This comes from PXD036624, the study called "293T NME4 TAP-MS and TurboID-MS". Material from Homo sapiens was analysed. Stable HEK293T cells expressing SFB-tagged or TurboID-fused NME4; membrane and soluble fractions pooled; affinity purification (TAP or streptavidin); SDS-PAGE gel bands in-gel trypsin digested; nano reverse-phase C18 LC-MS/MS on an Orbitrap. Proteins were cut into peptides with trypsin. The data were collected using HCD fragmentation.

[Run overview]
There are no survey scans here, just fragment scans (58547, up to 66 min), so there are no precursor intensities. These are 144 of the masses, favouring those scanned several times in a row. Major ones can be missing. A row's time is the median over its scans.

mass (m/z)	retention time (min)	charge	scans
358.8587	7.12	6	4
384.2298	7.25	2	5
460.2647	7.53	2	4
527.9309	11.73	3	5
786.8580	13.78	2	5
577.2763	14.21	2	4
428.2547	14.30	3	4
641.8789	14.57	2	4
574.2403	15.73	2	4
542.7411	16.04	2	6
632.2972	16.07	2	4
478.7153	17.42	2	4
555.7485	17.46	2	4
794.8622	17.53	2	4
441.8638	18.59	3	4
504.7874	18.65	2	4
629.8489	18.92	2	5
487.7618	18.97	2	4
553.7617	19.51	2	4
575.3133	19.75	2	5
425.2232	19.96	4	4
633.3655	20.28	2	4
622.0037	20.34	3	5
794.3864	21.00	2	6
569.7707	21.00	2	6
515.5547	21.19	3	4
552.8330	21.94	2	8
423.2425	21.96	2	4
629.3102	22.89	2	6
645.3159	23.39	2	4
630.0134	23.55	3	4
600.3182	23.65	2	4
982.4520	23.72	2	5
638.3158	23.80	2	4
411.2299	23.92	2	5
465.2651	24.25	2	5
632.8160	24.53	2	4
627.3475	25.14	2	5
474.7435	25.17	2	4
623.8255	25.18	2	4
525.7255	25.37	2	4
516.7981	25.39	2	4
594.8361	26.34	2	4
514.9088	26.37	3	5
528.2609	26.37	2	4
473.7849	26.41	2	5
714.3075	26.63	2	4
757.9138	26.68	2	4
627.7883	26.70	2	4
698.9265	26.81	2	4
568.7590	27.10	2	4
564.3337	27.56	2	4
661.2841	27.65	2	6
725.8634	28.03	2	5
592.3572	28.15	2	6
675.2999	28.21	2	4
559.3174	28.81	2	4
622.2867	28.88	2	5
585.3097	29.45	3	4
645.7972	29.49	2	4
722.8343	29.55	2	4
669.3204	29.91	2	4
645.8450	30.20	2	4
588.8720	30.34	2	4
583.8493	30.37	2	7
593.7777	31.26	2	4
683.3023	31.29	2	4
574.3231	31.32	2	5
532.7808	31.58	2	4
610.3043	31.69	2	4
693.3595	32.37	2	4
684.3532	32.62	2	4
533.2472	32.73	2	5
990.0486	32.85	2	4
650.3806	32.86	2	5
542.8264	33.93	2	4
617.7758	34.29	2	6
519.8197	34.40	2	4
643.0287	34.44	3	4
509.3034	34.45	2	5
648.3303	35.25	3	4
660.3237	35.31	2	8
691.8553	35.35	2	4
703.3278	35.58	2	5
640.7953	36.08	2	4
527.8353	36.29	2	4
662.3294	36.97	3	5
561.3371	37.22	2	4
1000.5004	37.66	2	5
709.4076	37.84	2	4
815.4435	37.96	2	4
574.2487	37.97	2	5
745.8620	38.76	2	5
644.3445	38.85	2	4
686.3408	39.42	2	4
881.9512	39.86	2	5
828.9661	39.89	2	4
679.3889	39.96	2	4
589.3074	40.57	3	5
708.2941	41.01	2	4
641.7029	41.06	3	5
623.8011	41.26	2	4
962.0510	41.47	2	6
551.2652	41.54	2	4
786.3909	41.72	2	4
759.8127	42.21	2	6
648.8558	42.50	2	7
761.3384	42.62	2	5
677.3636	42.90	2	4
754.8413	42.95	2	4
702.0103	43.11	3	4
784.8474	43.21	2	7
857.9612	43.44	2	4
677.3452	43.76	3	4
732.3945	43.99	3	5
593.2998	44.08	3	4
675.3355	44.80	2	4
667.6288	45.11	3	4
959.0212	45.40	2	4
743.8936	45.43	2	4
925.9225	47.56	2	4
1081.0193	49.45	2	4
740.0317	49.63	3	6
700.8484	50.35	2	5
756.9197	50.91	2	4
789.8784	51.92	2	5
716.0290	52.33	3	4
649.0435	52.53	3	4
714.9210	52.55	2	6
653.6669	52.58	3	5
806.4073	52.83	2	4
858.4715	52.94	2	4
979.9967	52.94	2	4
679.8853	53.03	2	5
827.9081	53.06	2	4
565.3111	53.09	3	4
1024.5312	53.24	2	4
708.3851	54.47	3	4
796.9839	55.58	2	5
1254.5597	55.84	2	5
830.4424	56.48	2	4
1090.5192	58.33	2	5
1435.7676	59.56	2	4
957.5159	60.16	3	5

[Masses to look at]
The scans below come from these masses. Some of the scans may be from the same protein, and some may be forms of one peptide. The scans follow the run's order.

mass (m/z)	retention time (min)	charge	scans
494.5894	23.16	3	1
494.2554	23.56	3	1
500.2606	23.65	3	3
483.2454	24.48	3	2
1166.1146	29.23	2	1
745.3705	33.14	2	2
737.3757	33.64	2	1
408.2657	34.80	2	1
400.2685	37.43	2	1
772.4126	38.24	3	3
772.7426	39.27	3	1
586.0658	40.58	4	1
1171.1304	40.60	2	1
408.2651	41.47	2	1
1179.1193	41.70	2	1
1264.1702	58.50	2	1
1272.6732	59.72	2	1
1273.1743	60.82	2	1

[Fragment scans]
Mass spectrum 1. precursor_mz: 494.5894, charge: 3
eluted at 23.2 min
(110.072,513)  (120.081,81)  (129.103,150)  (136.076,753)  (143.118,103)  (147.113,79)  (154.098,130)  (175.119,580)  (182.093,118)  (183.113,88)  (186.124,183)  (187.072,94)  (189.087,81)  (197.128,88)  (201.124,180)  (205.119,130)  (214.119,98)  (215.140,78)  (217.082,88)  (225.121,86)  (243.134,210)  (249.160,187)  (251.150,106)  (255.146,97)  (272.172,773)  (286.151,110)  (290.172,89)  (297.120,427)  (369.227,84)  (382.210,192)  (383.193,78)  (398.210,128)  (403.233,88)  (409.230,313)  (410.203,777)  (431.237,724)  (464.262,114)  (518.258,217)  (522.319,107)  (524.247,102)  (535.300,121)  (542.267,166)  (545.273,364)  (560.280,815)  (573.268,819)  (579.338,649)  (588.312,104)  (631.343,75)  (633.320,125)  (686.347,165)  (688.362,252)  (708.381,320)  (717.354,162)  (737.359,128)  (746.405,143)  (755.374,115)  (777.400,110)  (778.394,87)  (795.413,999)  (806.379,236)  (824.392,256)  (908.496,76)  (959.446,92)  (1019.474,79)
Peptide call: [-17.0265]-QADLYISEGLHPR
Assignment confidence: 0.90
Protein: T-complex protein 1 subunit zeta (CCT6A, P40227) (or a close relative)
Annotation:
795.41  y7
272.17  y2
136.08  immonium Y
579.34  y5
175.12  y1
110.07  immonium H
708.38  y6
409.23  y3
205.12  y3^2
398.21  y7^2
777.40  y7-H2O
522.32  y4
255.15  y2-NH3
290.17  y5^2
908.50  y8
Likely also present: NVIHASDSVEGAQR [z=3] - b2 214.12, y4 431.24, b4 464.26, b5 535.30, y5 560.28, b7 737.36, b8 824.39, y10 1019.47

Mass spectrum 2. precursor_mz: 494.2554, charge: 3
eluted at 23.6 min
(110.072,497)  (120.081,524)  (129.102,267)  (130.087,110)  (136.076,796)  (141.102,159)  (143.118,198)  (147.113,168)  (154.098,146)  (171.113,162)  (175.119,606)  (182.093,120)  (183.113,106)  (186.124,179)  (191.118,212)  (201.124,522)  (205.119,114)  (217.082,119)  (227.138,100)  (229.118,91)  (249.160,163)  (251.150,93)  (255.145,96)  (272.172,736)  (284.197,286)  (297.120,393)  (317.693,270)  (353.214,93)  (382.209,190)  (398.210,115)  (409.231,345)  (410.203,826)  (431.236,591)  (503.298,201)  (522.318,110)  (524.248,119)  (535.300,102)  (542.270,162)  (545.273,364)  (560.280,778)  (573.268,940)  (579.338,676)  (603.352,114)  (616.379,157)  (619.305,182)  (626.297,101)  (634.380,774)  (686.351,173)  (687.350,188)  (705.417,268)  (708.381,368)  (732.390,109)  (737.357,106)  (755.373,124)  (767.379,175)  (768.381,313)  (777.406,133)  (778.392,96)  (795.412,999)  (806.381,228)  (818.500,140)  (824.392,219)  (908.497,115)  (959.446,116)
Relative to scan 1, the neutral mass is about 1.00 Da lighter. Shared peaks include that scan's y3, y3^2, y4, y5, y6, y7, y7^2 and y8.
Peptide call: QAD[-18.0106]LYISEGLHPR
Assignment confidence: 0.80
Protein: T-complex protein 1 subunit zeta (CCT6A, P40227) (or a close relative), if the peptide is right
Annotation:
795.41  y7
573.27  b5
410.20  b4
136.08  immonium Y
272.17  y2
579.34  y5
175.12  y1
201.12  internal IS
110.07  immonium H
297.12  b3
708.38  y6
545.27  a5
409.23  y3
143.12  internal GL-CO
382.21  a4
686.35  b6
171.11  internal GL
777.41  y7-H2O
755.37  b7-H2O
182.09  b2-H2O
217.08  internal SE
959.45  b9
908.50  y8
398.21  y7^2
205.12  y3^2
522.32  y4
183.11  internal IS-H2O
778.39  y7-NH3
255.15  y2-NH3
251.15  internal LH

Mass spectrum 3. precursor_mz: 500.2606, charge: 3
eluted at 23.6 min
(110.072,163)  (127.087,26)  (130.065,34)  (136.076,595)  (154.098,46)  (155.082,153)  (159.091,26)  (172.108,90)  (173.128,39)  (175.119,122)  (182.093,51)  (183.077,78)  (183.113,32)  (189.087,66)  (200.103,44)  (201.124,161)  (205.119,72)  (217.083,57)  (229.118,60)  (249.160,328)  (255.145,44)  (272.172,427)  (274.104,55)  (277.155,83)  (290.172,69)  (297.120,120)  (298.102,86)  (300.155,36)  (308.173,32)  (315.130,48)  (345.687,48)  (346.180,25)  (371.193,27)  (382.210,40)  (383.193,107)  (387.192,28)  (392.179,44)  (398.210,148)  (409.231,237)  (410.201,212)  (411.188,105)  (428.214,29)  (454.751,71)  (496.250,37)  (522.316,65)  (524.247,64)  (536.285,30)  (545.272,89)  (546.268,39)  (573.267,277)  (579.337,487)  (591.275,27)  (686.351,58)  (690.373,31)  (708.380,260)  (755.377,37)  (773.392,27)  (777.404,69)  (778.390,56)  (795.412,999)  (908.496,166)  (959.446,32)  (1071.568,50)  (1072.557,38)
Compared with scan 1, this peptide measures about 17.01 Da heavier. Shared peaks include scan 1's y3^2, y4, y5, y5^2, y6, y7, y7^2 and y8.
Peptide call: QADLYISEGLHPR
Assignment confidence: 0.99
Protein: T-complex protein 1 subunit zeta (CCT6A, P40227) (or a close relative)
Annotation:
795.41  y7
136.08  immonium Y
579.34  y5
272.17  y2
249.16  internal LY-CO
573.27  b5-H2O
708.38  y6
409.23  y3
410.20  b4-H2O
908.50  y8
110.07  immonium H
201.12  internal IS
398.21  y7^2
175.12  y1
297.12  b3-H2O
411.19  b4-NH3
172.11  a2
298.10  b3-NH3
277.16  internal LY
183.08  b2-NH3
205.12  y3^2
454.75  y8^2
777.40  y7-H2O
290.17  y5^2
189.09  internal SE-CO
522.32  y4
229.12  internal DL
686.35  b6-H2O
217.08  internal SE
778.39  y7-NH3
274.10  internal SEG
182.09  b2-H2O
1071.57  y9
345.69  y6-H2O^2
315.13  b3
392.18  internal DLY
255.15  y2-NH3
200.10  b2
173.13  internal IS-CO
300.16  internal ADL
183.11  internal IS-H2O
959.45  b9-H2O
308.17  internal GLH
690.37  y6-H2O
536.29  y9^2
428.21  b4
591.28  b5
346.18  y6-NH3^2

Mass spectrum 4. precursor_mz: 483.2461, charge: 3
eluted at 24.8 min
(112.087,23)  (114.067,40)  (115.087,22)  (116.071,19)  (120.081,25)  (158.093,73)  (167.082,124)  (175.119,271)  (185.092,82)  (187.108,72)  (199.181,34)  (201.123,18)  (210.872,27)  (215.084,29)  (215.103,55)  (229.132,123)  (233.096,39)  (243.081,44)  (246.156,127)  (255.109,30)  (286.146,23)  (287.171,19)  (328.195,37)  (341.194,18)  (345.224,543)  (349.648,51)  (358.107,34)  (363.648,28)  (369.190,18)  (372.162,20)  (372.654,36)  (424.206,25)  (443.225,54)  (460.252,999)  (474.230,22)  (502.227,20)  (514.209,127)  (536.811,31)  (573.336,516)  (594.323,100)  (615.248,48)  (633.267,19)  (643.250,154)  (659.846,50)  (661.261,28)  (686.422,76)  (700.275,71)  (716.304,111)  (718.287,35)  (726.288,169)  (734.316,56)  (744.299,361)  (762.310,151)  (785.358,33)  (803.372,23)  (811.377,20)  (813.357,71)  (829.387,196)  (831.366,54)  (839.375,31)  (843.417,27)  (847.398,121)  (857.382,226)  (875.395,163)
Peptide call: EMDRETLIDVAR
Assignment confidence: 0.99
Protein: T-complex protein 1 subunit zeta (CCT6A, P40227)
Annotation:
460.25  y4
345.22  y3
573.34  y5
744.30  b6-H2O
175.12  y1
857.38  b7-H2O
875.40  b7
643.25  b5-H2O
762.31  b6
514.21  b4-H2O
246.16  y2
229.13  y2-NH3
847.40  a7
594.32  y10^2
686.42  y6
158.09  y1-NH3
187.11  internal DV-CO
734.32  a6
215.10  internal DV
443.23  y4-NH3
659.85  y11^2
243.08  b2-H2O
233.10  a2
328.20  y3-NH3
372.65  b6-H2O^2
358.11  b3-H2O
536.81  y9^2
661.26  b5
112.09  immonium R-NH3
502.23  internal DRET
287.17  y5^2
633.27  a5

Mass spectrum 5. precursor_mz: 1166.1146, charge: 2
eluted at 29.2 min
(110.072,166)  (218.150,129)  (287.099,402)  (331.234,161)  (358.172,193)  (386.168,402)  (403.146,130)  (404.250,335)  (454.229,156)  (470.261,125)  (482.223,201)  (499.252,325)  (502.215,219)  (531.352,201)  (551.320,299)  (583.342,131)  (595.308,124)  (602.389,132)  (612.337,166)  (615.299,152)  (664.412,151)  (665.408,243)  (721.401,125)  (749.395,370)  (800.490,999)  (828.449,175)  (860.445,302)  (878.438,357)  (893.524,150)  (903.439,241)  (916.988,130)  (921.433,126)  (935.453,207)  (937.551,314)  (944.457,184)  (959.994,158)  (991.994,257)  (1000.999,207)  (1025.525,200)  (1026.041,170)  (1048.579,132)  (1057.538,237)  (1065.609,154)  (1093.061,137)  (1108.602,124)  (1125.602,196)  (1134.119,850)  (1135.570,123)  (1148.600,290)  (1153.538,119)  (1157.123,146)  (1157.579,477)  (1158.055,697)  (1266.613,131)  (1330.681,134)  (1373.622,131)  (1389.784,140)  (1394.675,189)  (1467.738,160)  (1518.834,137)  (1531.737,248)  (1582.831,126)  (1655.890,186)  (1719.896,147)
Peptide call: DGNVLLHEM[+15.9949]QIQHPTASLIAK
Assignment confidence: 0.99
Protein: T-complex protein 1 subunit zeta (CCT6A, P40227)
Annotation:
800.49  y8
1134.12  precursor-CH4SO^2
287.10  b3
386.17  b4
749.40  b7
878.44  b8
499.25  b5
937.55  y9
860.45  y15^2
991.99  b18-H2O^2
1531.74  b13
1057.54  b19^2
935.45  b17-H2O^2
1001.00  b18^2
531.35  y5
482.22  b5-NH3
358.17  a4
1394.68  b12
1655.89  y15-CH4SO
944.46  b17^2
828.45  y15-CH4SO^2
612.34  b6
110.07  immonium H
331.23  y3
1467.74  b13-CH4SO
1065.61  y10
1719.90  y15
1389.78  y13-CH4SO
1518.83  y14-CH4SO
1093.06  b20^2
1330.68  b12-CH4SO
602.39  y6
1048.58  y10-NH3
583.34  internal PTASLI
1266.61  b11
916.99  y16^2
218.15  y2
1582.83  y14
470.26  internal PTASL
721.40  a7
1108.60  y20^2
595.31  b6-NH3
1153.54  b10

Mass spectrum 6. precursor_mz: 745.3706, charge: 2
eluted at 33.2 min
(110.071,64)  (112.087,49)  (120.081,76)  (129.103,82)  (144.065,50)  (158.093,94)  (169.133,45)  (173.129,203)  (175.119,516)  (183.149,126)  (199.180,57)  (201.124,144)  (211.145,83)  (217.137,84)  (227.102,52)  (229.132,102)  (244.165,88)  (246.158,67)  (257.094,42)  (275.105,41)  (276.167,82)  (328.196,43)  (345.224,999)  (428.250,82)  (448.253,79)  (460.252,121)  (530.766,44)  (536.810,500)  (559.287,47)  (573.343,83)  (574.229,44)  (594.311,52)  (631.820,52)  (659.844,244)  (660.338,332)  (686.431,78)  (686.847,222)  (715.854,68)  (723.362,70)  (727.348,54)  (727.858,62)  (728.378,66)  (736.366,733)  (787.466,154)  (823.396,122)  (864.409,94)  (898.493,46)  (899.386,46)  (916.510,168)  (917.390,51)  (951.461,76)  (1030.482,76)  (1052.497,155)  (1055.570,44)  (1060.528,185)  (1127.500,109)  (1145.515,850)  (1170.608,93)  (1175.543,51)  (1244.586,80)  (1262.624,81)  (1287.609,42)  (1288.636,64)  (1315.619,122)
Against scan 4, this peptide measures about 42.01 Da heavier. The peaks in common include that scan's y1, y2, y3, y4, y5 and y9^2.
Peptide call: [+26.0157]-EM[+15.9949]DRETLIDVAR
Assignment confidence: 0.65
Protein: T-complex protein 1 subunit zeta (CCT6A, P40227), if the peptide is right
Annotation:
345.22  y3
1145.52  b9
736.37  precursor-H2O^2
175.12  y1
536.81  y9^2
916.51  y8
787.47  y7
1315.62  b11
460.25  y4
1127.50  b9-H2O
229.13  y2-NH3
158.09  y1-NH3
1170.61  y10-NH3
573.34  y5
1244.59  b10
1030.48  b8
246.16  y2
112.09  immonium R-NH3
899.39  b7-H2O
898.49  y8-H2O
574.23  b4
328.20  y3-NH3
275.11  a2

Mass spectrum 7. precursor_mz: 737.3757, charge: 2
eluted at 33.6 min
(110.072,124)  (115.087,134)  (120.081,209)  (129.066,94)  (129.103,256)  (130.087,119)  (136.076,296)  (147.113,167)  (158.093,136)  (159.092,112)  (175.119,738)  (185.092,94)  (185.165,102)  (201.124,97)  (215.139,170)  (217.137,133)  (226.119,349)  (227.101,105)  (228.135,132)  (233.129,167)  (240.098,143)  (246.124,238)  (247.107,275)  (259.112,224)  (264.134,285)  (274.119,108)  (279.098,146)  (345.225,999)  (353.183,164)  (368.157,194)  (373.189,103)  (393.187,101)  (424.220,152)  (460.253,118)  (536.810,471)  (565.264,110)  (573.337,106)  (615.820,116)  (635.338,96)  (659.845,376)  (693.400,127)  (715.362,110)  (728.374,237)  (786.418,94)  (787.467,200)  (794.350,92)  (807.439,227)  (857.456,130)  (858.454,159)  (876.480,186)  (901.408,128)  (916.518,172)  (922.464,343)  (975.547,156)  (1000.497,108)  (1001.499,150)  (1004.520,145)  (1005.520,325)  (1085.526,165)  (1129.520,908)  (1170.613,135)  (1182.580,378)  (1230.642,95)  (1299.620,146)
Compared with scan 4, this peptide measures about 26.02 Da heavier. Recurring here: that scan's y1, y3, y4, y5, y9^2 and y11^2. Moved by the same mass: that scan's b7 to 901.41.
Peptide call: [+26.0157]-EMDRETLIDVAR
Assignment confidence: 0.65
Protein: T-complex protein 1 subunit zeta (CCT6A, P40227), if the peptide is right
Annotation:
345.23  y3
1129.52  b9
175.12  y1
536.81  y9^2
659.85  y11^2
728.37  precursor-H2O^2
259.11  a2
787.47  y7
916.52  y8
1299.62  b11
158.09  y1-NH3
1170.61  y10-NH3
901.41  b7
460.25  y4
565.26  b9^2
573.34  y5

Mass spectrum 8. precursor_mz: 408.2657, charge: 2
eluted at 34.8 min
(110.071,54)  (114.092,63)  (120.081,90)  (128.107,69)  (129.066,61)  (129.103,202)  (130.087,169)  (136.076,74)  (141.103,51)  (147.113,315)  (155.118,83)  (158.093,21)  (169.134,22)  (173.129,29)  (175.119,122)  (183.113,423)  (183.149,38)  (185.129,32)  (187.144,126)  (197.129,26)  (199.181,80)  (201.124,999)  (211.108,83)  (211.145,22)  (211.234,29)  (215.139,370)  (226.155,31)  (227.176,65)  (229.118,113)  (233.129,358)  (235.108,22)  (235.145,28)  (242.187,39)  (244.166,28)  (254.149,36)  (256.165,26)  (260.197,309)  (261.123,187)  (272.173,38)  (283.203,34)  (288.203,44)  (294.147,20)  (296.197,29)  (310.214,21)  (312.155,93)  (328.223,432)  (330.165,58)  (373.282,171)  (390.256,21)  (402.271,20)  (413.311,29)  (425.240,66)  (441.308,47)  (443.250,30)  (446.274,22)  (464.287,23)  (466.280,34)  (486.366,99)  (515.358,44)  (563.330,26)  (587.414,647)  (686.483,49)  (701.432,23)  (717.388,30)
Peptide call: [+42.0106]-SVTLLIK
Assignment confidence: 0.90
Protein: T-complex protein 1 subunit zeta (CCT6A, P40227)
Annotation:
201.12  a2
587.41  y5
328.22  internal TLL
215.14  internal TL
147.11  y1
260.20  y2
129.10  y1-H2O
373.28  y3
130.09  y1-NH3
187.14  internal TL-CO
229.12  b2
486.37  y4
312.16  b3-H2O
211.11  b2-H2O
199.18  internal LL-CO
425.24  b4-H2O
227.18  internal LL
330.17  b3
686.48  y6
441.31  internal TLLI
242.19  y2-H2O
443.25  b4
197.13  internal TL-H2O
310.21  internal TLL-H2O

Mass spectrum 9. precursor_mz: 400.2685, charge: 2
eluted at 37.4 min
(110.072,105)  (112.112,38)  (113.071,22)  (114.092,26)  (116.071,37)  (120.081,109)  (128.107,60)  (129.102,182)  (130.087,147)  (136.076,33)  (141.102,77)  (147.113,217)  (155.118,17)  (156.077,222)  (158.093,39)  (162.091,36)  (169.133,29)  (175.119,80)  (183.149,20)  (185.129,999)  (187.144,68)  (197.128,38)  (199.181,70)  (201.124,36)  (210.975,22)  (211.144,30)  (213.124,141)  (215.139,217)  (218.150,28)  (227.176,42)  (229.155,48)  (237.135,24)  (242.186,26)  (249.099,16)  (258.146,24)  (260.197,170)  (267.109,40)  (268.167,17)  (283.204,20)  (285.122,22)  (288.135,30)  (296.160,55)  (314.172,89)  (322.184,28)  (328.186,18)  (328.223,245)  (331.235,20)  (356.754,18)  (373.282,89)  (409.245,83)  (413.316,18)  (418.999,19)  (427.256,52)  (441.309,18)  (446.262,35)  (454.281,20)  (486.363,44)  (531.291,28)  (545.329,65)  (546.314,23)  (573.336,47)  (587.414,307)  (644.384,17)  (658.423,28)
Against scan 8, the neutral mass is about 15.99 Da lighter. The peaks in common include that scan's y1, y2, y3, y4 and y5. Shifted by that mass: scan 8's b2 to 213.12, b3 to 314.17, b4 to 427.26.
Peptide call: [+26.0157]-SVTLLIK
Assignment confidence: 0.85
Protein: T-complex protein 1 subunit zeta (CCT6A, P40227)
Annotation:
185.13  a2
587.41  y5
328.22  internal TLL
147.11  y1
215.14  internal TL
129.10  y1-H2O
260.20  y2
130.09  y1-NH3
213.12  b2
314.17  b3
373.28  y3
409.25  b4-H2O
199.18  internal LL-CO
187.14  internal TL-CO
296.16  b3-H2O
427.26  b4
486.36  y4
227.18  internal LL
197.13  internal TL-H2O
201.12  internal VT
242.19  y2-H2O
441.31  internal TLLI

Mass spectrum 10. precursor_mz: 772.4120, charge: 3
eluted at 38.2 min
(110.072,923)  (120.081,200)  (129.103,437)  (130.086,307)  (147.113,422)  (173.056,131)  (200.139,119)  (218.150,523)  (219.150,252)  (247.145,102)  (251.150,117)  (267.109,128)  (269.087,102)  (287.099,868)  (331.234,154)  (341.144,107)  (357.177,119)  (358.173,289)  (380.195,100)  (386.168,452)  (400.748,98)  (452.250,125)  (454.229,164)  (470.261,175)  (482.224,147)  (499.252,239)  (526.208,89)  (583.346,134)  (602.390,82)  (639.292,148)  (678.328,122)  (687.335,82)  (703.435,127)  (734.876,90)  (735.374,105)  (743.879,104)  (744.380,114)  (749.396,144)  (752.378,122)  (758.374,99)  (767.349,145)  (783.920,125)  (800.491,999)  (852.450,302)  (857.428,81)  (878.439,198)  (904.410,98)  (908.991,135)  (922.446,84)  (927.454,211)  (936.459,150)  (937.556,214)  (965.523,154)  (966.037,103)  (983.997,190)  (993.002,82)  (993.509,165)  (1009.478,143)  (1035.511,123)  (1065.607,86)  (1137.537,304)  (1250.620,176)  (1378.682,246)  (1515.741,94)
Relative to scan 5, this peptide measures about 16.00 Da lighter. Shared peaks include that scan's b7, b8, y2, y3, y6, y8, y9 and y10. Moved by the same mass, divided by the ion's charge: scan 5's b10 to 1137.54, b11 to 1250.62, b12 to 1378.68, b13 to 1515.74, b17^2 to 936.46.
Peptide call: DGNVLLHEMQIQHPTASLIAK
Assignment confidence: 0.99
Protein: T-complex protein 1 subunit zeta (CCT6A, P40227)
Annotation:
800.49  y8
110.07  immonium H
287.10  b3
218.15  y2
386.17  b4
129.10  y1-H2O
147.11  y1
130.09  y1-NH3
1137.54  b10
852.45  y15^2
358.17  a4
1378.68  b12
499.25  b5
937.56  y9
927.45  b17-H2O^2
878.44  b8
984.00  b18-H2O^2
1250.62  b11
470.26  internal PTASL
993.51  b18^2 isotope
331.23  y3
936.46  b17^2
482.22  b5-NH3
749.40  b7
1009.48  b9
908.99  y16^2
583.35  internal PTASLI
173.06  b2
267.11  internal HE
703.44  y7
783.92  y14^2
200.14  y2-H2O
357.18  internal PTAS
251.15  internal LH
269.09  b3-H2O
380.20  internal LHE
758.37  b13^2
400.75  y8^2
1515.74  b13
526.21  internal HEMQ
1065.61  y10
602.39  y6
993.00  b18^2
857.43  b15^2

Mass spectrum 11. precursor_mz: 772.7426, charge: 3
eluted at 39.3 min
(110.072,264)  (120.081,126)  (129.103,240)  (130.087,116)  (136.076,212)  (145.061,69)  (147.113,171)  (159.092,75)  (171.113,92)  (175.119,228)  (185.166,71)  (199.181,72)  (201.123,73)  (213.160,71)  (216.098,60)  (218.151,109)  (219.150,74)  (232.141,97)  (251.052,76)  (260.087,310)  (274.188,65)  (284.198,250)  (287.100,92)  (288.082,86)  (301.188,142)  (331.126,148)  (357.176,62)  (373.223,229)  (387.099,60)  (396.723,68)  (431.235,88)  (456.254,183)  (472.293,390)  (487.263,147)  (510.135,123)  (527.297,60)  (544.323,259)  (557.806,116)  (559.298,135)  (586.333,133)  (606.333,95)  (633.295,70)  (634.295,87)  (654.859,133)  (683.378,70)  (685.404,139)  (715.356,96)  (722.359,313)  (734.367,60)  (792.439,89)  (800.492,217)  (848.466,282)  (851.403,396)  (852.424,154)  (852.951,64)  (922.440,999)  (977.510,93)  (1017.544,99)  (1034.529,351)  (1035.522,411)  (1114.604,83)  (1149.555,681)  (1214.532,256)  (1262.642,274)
Peptide call: DGN[+0.9840]VLLHEMQIQHPTASLIAK
Assignment confidence: 0.10
Other contenders: DGNVLLHEMQIQ[+0.9840]HPTASLIAK 0.10; DGNVLLHEMQIQHPTASLIAK picked at isotope +1 0.10; DGNVLLHEMQ[+0.9840]IQHPTASLIAK 0.10
Protein: T-complex protein 1 subunit zeta (CCT6A, P40227), if the peptide is right
Annotation for the leading candidate:
260.09  a3
110.07  immonium H
129.10  y1-H2O
800.49  y8
147.11  y1
130.09  y1-NH3
218.15  y2
288.08  b3
201.12  y2-NH3
145.06  a2

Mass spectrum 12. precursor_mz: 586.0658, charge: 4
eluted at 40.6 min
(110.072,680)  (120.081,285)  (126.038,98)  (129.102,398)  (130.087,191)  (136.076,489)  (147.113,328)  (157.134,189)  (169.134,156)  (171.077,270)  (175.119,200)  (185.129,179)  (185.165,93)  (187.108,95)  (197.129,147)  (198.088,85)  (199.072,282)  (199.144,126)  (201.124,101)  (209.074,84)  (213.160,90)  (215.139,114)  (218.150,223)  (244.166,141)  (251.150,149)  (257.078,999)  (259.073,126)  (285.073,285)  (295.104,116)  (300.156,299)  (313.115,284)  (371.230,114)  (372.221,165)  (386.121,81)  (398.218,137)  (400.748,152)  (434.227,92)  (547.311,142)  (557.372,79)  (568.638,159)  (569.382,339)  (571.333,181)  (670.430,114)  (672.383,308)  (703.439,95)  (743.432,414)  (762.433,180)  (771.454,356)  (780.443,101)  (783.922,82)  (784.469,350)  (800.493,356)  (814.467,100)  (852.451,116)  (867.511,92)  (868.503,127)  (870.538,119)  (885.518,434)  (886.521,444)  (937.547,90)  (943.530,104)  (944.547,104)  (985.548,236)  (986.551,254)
Peptide call: [+26.0157]-DGNVLLHEMQIQHPTASLIAK
Assignment confidence: 0.30
Protein: T-complex protein 1 subunit zeta (CCT6A, P40227), if the peptide is right
Annotation:
110.07  immonium H
129.10  y1-H2O
800.49  y8
147.11  y1
313.12  b3
199.07  b2
171.08  a2
218.15  y2
130.09  y1-NH3
568.64  y15^3
400.75  y8^2
295.10  b3-H2O
852.45  y15^2
201.12  y2-NH3
703.44  y7
937.55  y9
783.92  y14^2

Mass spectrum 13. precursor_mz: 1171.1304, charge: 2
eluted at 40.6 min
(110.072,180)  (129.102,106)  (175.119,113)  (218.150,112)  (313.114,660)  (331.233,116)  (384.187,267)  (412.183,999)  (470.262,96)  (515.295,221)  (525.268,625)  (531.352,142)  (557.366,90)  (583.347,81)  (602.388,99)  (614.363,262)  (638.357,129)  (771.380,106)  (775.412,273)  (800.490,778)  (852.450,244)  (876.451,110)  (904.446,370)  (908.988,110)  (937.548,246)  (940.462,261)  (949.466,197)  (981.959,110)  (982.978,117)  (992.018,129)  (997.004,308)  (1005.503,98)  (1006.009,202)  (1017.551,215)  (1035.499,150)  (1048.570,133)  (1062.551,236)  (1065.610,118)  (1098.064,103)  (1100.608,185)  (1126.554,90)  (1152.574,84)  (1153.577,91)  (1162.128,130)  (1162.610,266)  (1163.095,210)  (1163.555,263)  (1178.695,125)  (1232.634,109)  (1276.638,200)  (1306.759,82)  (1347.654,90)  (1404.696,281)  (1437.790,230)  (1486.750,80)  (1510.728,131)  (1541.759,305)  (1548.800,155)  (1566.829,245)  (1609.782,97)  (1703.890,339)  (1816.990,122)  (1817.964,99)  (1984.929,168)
Relative to scan 10, this peptide measures about 26.03 Da heavier. Recurring here: that scan's y2, y3, y6, y8, y9, y10, y15^2 and y16^2. Moved by the same mass: that scan's b7 to 775.41, b9 to 1035.50, b10 to 1163.56, b11 to 1276.64, b12 to 1404.70.
Peptide call: [+26.0157]-DGNVLLHEMQIQHPTASLIAK
Assignment confidence: 0.90
Protein: T-complex protein 1 subunit zeta (CCT6A, P40227)
Annotation:
412.18  b4
800.49  y8
313.11  b3
525.27  b5
904.45  b8
1703.89  y15
997.00  b18-H2O^2
1541.76  b13
1404.70  b12
775.41  b7
384.19  a4
1162.61  precursor-NH3^2
1163.56  b10
940.46  b17-H2O^2
937.55  y9
1566.83  y14
852.45  y15^2
1062.55  b19^2
1437.79  y13
1006.01  b18^2
1276.64  b11
949.47  b17^2
1100.61  y20^2
110.07  immonium H
1035.50  b9
531.35  y5
1048.57  y10-NH3
1162.13  precursor-H2O^2
638.36  b6
1178.70  y11
1816.99  y16
1065.61  y10
331.23  y3
218.15  y2
908.99  y16^2
771.38  b13^2
129.10  y1-H2O
1098.06  b20^2
602.39  y6
470.26  internal PTASL
1306.76  y12
583.35  internal PTASLI

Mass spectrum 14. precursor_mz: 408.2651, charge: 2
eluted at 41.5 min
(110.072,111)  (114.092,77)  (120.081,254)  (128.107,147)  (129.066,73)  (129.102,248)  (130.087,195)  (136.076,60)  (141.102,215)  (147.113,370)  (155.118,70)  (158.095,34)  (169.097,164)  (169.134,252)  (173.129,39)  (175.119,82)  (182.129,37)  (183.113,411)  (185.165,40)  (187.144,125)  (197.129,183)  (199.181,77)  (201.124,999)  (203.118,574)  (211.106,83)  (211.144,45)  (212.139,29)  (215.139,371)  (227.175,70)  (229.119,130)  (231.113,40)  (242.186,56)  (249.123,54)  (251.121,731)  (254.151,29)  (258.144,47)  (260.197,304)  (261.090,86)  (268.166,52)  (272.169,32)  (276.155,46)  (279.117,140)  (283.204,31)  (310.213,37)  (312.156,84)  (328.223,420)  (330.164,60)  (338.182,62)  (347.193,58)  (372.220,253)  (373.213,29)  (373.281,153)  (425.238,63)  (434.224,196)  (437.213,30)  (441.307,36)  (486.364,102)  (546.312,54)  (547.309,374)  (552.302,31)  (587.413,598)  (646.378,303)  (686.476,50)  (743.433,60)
Same precursor as scan 8, but 7 min later. Recurring here: that scan's b2, b3, y1, y2, y3, y4, y5 and y6.
Peptide call: [+42.0106]-SVTLLIK
Assignment confidence: 0.85
Protein: T-complex protein 1 subunit zeta (CCT6A, P40227)
Annotation:
201.12  a2
587.41  y5
328.22  internal TLL
147.11  y1
260.20  y2
129.10  y1-H2O
130.09  y1-NH3
373.28  y3
229.12  b2
486.36  y4
312.16  b3-H2O
211.11  b2-H2O
425.24  b4-H2O
330.16  b3
242.19  y2-H2O
686.48  y6
310.21  internal TLL-H2O
441.31  internal TLLI

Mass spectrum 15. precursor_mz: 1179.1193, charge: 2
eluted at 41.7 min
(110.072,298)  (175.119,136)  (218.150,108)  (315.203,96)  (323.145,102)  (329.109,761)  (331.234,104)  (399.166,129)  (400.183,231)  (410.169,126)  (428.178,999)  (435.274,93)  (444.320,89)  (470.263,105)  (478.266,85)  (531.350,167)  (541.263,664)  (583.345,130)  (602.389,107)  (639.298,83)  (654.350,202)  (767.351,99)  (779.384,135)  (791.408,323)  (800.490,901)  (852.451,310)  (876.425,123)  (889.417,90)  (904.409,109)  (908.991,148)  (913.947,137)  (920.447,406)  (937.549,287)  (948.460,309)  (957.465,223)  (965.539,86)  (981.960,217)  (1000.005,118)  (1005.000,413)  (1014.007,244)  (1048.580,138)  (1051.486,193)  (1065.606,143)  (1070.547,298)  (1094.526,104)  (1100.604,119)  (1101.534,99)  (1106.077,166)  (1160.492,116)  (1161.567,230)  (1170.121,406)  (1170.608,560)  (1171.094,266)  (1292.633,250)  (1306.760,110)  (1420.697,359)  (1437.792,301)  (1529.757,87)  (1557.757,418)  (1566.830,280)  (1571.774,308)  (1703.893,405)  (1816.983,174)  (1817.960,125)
Relative to scan 10, the neutral mass is about 42.01 Da heavier. Recurring here: that scan's y2, y3, y6, y8, y9, y10, y15^2 and y16^2. Shifted by that mass: that scan's b3 to 329.11, b4 to 428.18, b5 to 541.26, b7 to 791.41, b8 to 920.45.
Peptide call: [+42.0106]-DGNVLLHEMQIQHPTASLIAK
Assignment confidence: 0.80
Protein: T-complex protein 1 subunit zeta (CCT6A, P40227), if the peptide is right
Annotation:
428.18  b4
800.49  y8
329.11  b3
541.26  b5
1170.61  precursor-NH3^2
1557.76  b13
1005.00  b18-H2O^2
1170.12  precursor-H2O^2
920.45  b8
1703.89  y15
1420.70  b12
791.41  b7
852.45  y15^2
948.46  b17-H2O^2
1437.79  y13
110.07  immonium H
1070.55  b19^2
937.55  y9
1566.83  y14
1292.63  b11
1014.01  b18^2
400.18  a4
957.47  b17^2
654.35  b6
1051.49  b9
1816.98  y16
531.35  y5
1106.08  b20^2
908.99  y16^2
1065.61  y10
1048.58  y10-NH3
913.95  b16^2
779.38  b13^2
583.35  internal PTASLI
410.17  b4-H2O
1100.60  y20^2
1306.76  y12
218.15  y2
602.39  y6
470.26  internal PTASL
331.23  y3
444.32  y4
1529.76  a13
965.54  y17^2

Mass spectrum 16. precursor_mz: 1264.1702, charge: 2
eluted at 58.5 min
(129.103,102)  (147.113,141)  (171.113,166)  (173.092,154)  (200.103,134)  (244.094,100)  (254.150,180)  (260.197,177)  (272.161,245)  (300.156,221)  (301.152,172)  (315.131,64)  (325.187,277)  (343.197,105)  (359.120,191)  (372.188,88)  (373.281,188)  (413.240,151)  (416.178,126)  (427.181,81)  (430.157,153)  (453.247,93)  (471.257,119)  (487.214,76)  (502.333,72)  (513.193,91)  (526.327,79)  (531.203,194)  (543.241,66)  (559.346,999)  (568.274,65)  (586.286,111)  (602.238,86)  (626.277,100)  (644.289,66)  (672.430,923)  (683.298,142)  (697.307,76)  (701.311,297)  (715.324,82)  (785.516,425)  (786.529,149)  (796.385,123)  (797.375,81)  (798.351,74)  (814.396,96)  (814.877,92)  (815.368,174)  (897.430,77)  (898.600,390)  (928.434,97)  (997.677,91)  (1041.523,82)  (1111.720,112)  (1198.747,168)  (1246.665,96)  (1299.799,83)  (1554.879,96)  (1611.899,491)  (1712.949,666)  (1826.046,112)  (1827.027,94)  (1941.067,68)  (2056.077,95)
Peptide call: no reliable match

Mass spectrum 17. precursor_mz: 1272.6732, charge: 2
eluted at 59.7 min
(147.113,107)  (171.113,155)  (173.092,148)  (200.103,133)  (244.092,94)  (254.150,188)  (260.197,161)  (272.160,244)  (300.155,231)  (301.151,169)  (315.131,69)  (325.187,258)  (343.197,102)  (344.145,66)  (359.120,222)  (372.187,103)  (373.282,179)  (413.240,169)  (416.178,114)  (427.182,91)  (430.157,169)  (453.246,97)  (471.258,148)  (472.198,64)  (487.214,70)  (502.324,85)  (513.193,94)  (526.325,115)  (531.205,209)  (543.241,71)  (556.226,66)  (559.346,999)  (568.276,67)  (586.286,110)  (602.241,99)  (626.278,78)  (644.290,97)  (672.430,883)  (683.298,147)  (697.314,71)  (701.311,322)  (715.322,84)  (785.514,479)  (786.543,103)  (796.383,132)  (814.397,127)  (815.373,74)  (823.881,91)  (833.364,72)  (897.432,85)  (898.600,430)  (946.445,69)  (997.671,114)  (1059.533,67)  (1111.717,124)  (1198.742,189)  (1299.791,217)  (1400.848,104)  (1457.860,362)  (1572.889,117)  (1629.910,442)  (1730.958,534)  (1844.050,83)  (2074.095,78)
Peptide call: VATAQDDITGDGTTSNVLIIGELLK
Assignment confidence: 0.99
Protein: T-complex protein 1 subunit zeta (CCT6A, P40227)
Annotation:
559.35  y5
672.43  y6
1730.96  y17
785.51  y7
1629.91  y16
898.60  y8
1457.86  y14
701.31  b7
325.19  b4-H2O
272.16  b3
300.16  internal IGE
359.12  internal QDD
1299.79  y12
1198.74  y11
254.15  b3-H2O
373.28  y3
413.24  internal IIGE
301.15  internal TAQ
430.16  internal AQDD
260.20  y2
171.11  b2
471.26  b5
173.09  internal AT
683.30  b7-H2O
200.10  internal AQ
796.38  b8-H2O
814.40  b8
1111.72  y10
1572.89  y15
997.67  y9
416.18  internal TAQD
586.29  b6
147.11  y1
1400.85  y13
372.19  internal ATAQ
343.20  b4
453.25  b5-H2O
244.09  internal QD
502.32  y4
897.43  b9-H2O
1844.05  y18
2074.10  y20
315.13  internal AQD
568.28  b6-H2O
344.15  internal DDI

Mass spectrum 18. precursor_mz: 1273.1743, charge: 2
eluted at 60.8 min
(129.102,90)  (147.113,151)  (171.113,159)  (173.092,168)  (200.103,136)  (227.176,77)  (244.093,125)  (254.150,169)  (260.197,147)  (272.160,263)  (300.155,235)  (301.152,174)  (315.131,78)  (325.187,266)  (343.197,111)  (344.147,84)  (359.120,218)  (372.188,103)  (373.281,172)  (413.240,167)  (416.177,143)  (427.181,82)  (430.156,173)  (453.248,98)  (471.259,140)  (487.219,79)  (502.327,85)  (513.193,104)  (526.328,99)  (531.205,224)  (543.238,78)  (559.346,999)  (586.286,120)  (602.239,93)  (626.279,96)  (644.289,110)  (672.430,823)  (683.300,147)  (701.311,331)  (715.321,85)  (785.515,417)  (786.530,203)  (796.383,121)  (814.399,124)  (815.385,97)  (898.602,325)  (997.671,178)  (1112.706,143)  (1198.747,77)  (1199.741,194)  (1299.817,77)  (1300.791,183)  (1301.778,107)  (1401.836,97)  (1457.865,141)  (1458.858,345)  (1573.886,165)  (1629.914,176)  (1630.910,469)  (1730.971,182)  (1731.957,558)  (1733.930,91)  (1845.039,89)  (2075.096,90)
Relative to scan 17, the neutral mass is about 1.00 Da heavier. Recurring here: scan 17's y2, y3, y4, y5, y6, y7, y8 and y9. Moved by the same mass: scan 17's y10 to 1112.71, y11 to 1199.74, y12 to 1300.79, y13 to 1401.84, y14 to 1458.86.
Peptide call: VATAQDDITGDGTTSN[+0.9840]VLIIGELLK
Assignment confidence: 0.98
Protein: T-complex protein 1 subunit zeta (CCT6A, P40227)
Annotation:
559.35  y5
672.43  y6
1731.96  y17
1630.91  y16
785.52  y7
1458.86  y14
701.31  b7
898.60  y8
325.19  b4-H2O
272.16  b3
300.16  internal IGE
359.12  internal QDD
1199.74  y11
1300.79  y12
997.67  y9
301.15  internal TAQ
430.16  internal AQDD
373.28  y3
254.15  b3-H2O
173.09  internal AT
413.24  internal IIGE
1573.89  y15
171.11  b2
147.11  y1
683.30  b7-H2O
260.20  y2
416.18  internal TAQD
1112.71  y10
471.26  b5
200.10  internal AQ
244.09  internal QD
814.40  b8
796.38  b8-H2O
586.29  b6
343.20  b4
372.19  internal ATAQ
453.25  b5-H2O
1401.84  y13
129.10  y1-H2O
2075.10  y20
1845.04  y18
502.33  y4
344.15  internal DDI
315.13  internal AQD
227.18  internal LI

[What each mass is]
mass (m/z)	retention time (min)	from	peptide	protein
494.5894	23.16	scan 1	[-17.0265]-QADLYISEGLHPR	CCT6A (or a close relative)
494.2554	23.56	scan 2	QAD[-18.0106]LYISEGLHPR (uncertain)	CCT6A (or a close relative), if the peptide is right
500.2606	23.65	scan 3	QADLYISEGLHPR	CCT6A (or a close relative)
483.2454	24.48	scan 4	EMDRETLIDVAR	CCT6A
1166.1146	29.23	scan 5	DGNVLLHEM[+15.9949]QIQHPTASLIAK	CCT6A
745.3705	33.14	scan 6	[+26.0157]-EM[+15.9949]DRETLIDVAR (uncertain)	CCT6A, if the peptide is right
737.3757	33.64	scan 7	[+26.0157]-EMDRETLIDVAR (uncertain)	CCT6A, if the peptide is right
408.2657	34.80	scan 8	[+42.0106]-SVTLLIK	CCT6A
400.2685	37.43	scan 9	[+26.0157]-SVTLLIK	CCT6A
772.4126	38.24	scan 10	DGNVLLHEMQIQHPTASLIAK	CCT6A
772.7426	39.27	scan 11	DGN[+0.9840]VLLHEMQIQHPTASLIAK (only a guess)	CCT6A, if the peptide is right
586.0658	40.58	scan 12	[+26.0157]-DGNVLLHEMQIQHPTASLIAK (only a guess)	CCT6A, if the peptide is right
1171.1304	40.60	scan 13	[+26.0157]-DGNVLLHEMQIQHPTASLIAK	CCT6A
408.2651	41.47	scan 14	[+42.0106]-SVTLLIK	CCT6A
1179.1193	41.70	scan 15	[+42.0106]-DGNVLLHEMQIQHPTASLIAK (uncertain)	CCT6A, if the peptide is right
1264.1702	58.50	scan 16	unlabelled	-
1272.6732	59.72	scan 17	VATAQDDITGDGTTSNVLIIGELLK	CCT6A
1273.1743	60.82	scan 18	VATAQDDITGDGTTSN[+0.9840]VLIIGELLK	CCT6A

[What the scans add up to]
- Scans 1, 3, 4, 5, 8, 9, 10, 13, 14, 17 and 18: 5 peptides of T-complex protein 1 subunit zeta (CCT6A, P40227). These scans cover residues 59-117, 142-153 and 371-377 of its 531 residues. 1 of the peptides could also come from a close relative. Scans 2, 6, 7, 11, 12 and 15 may belong here too.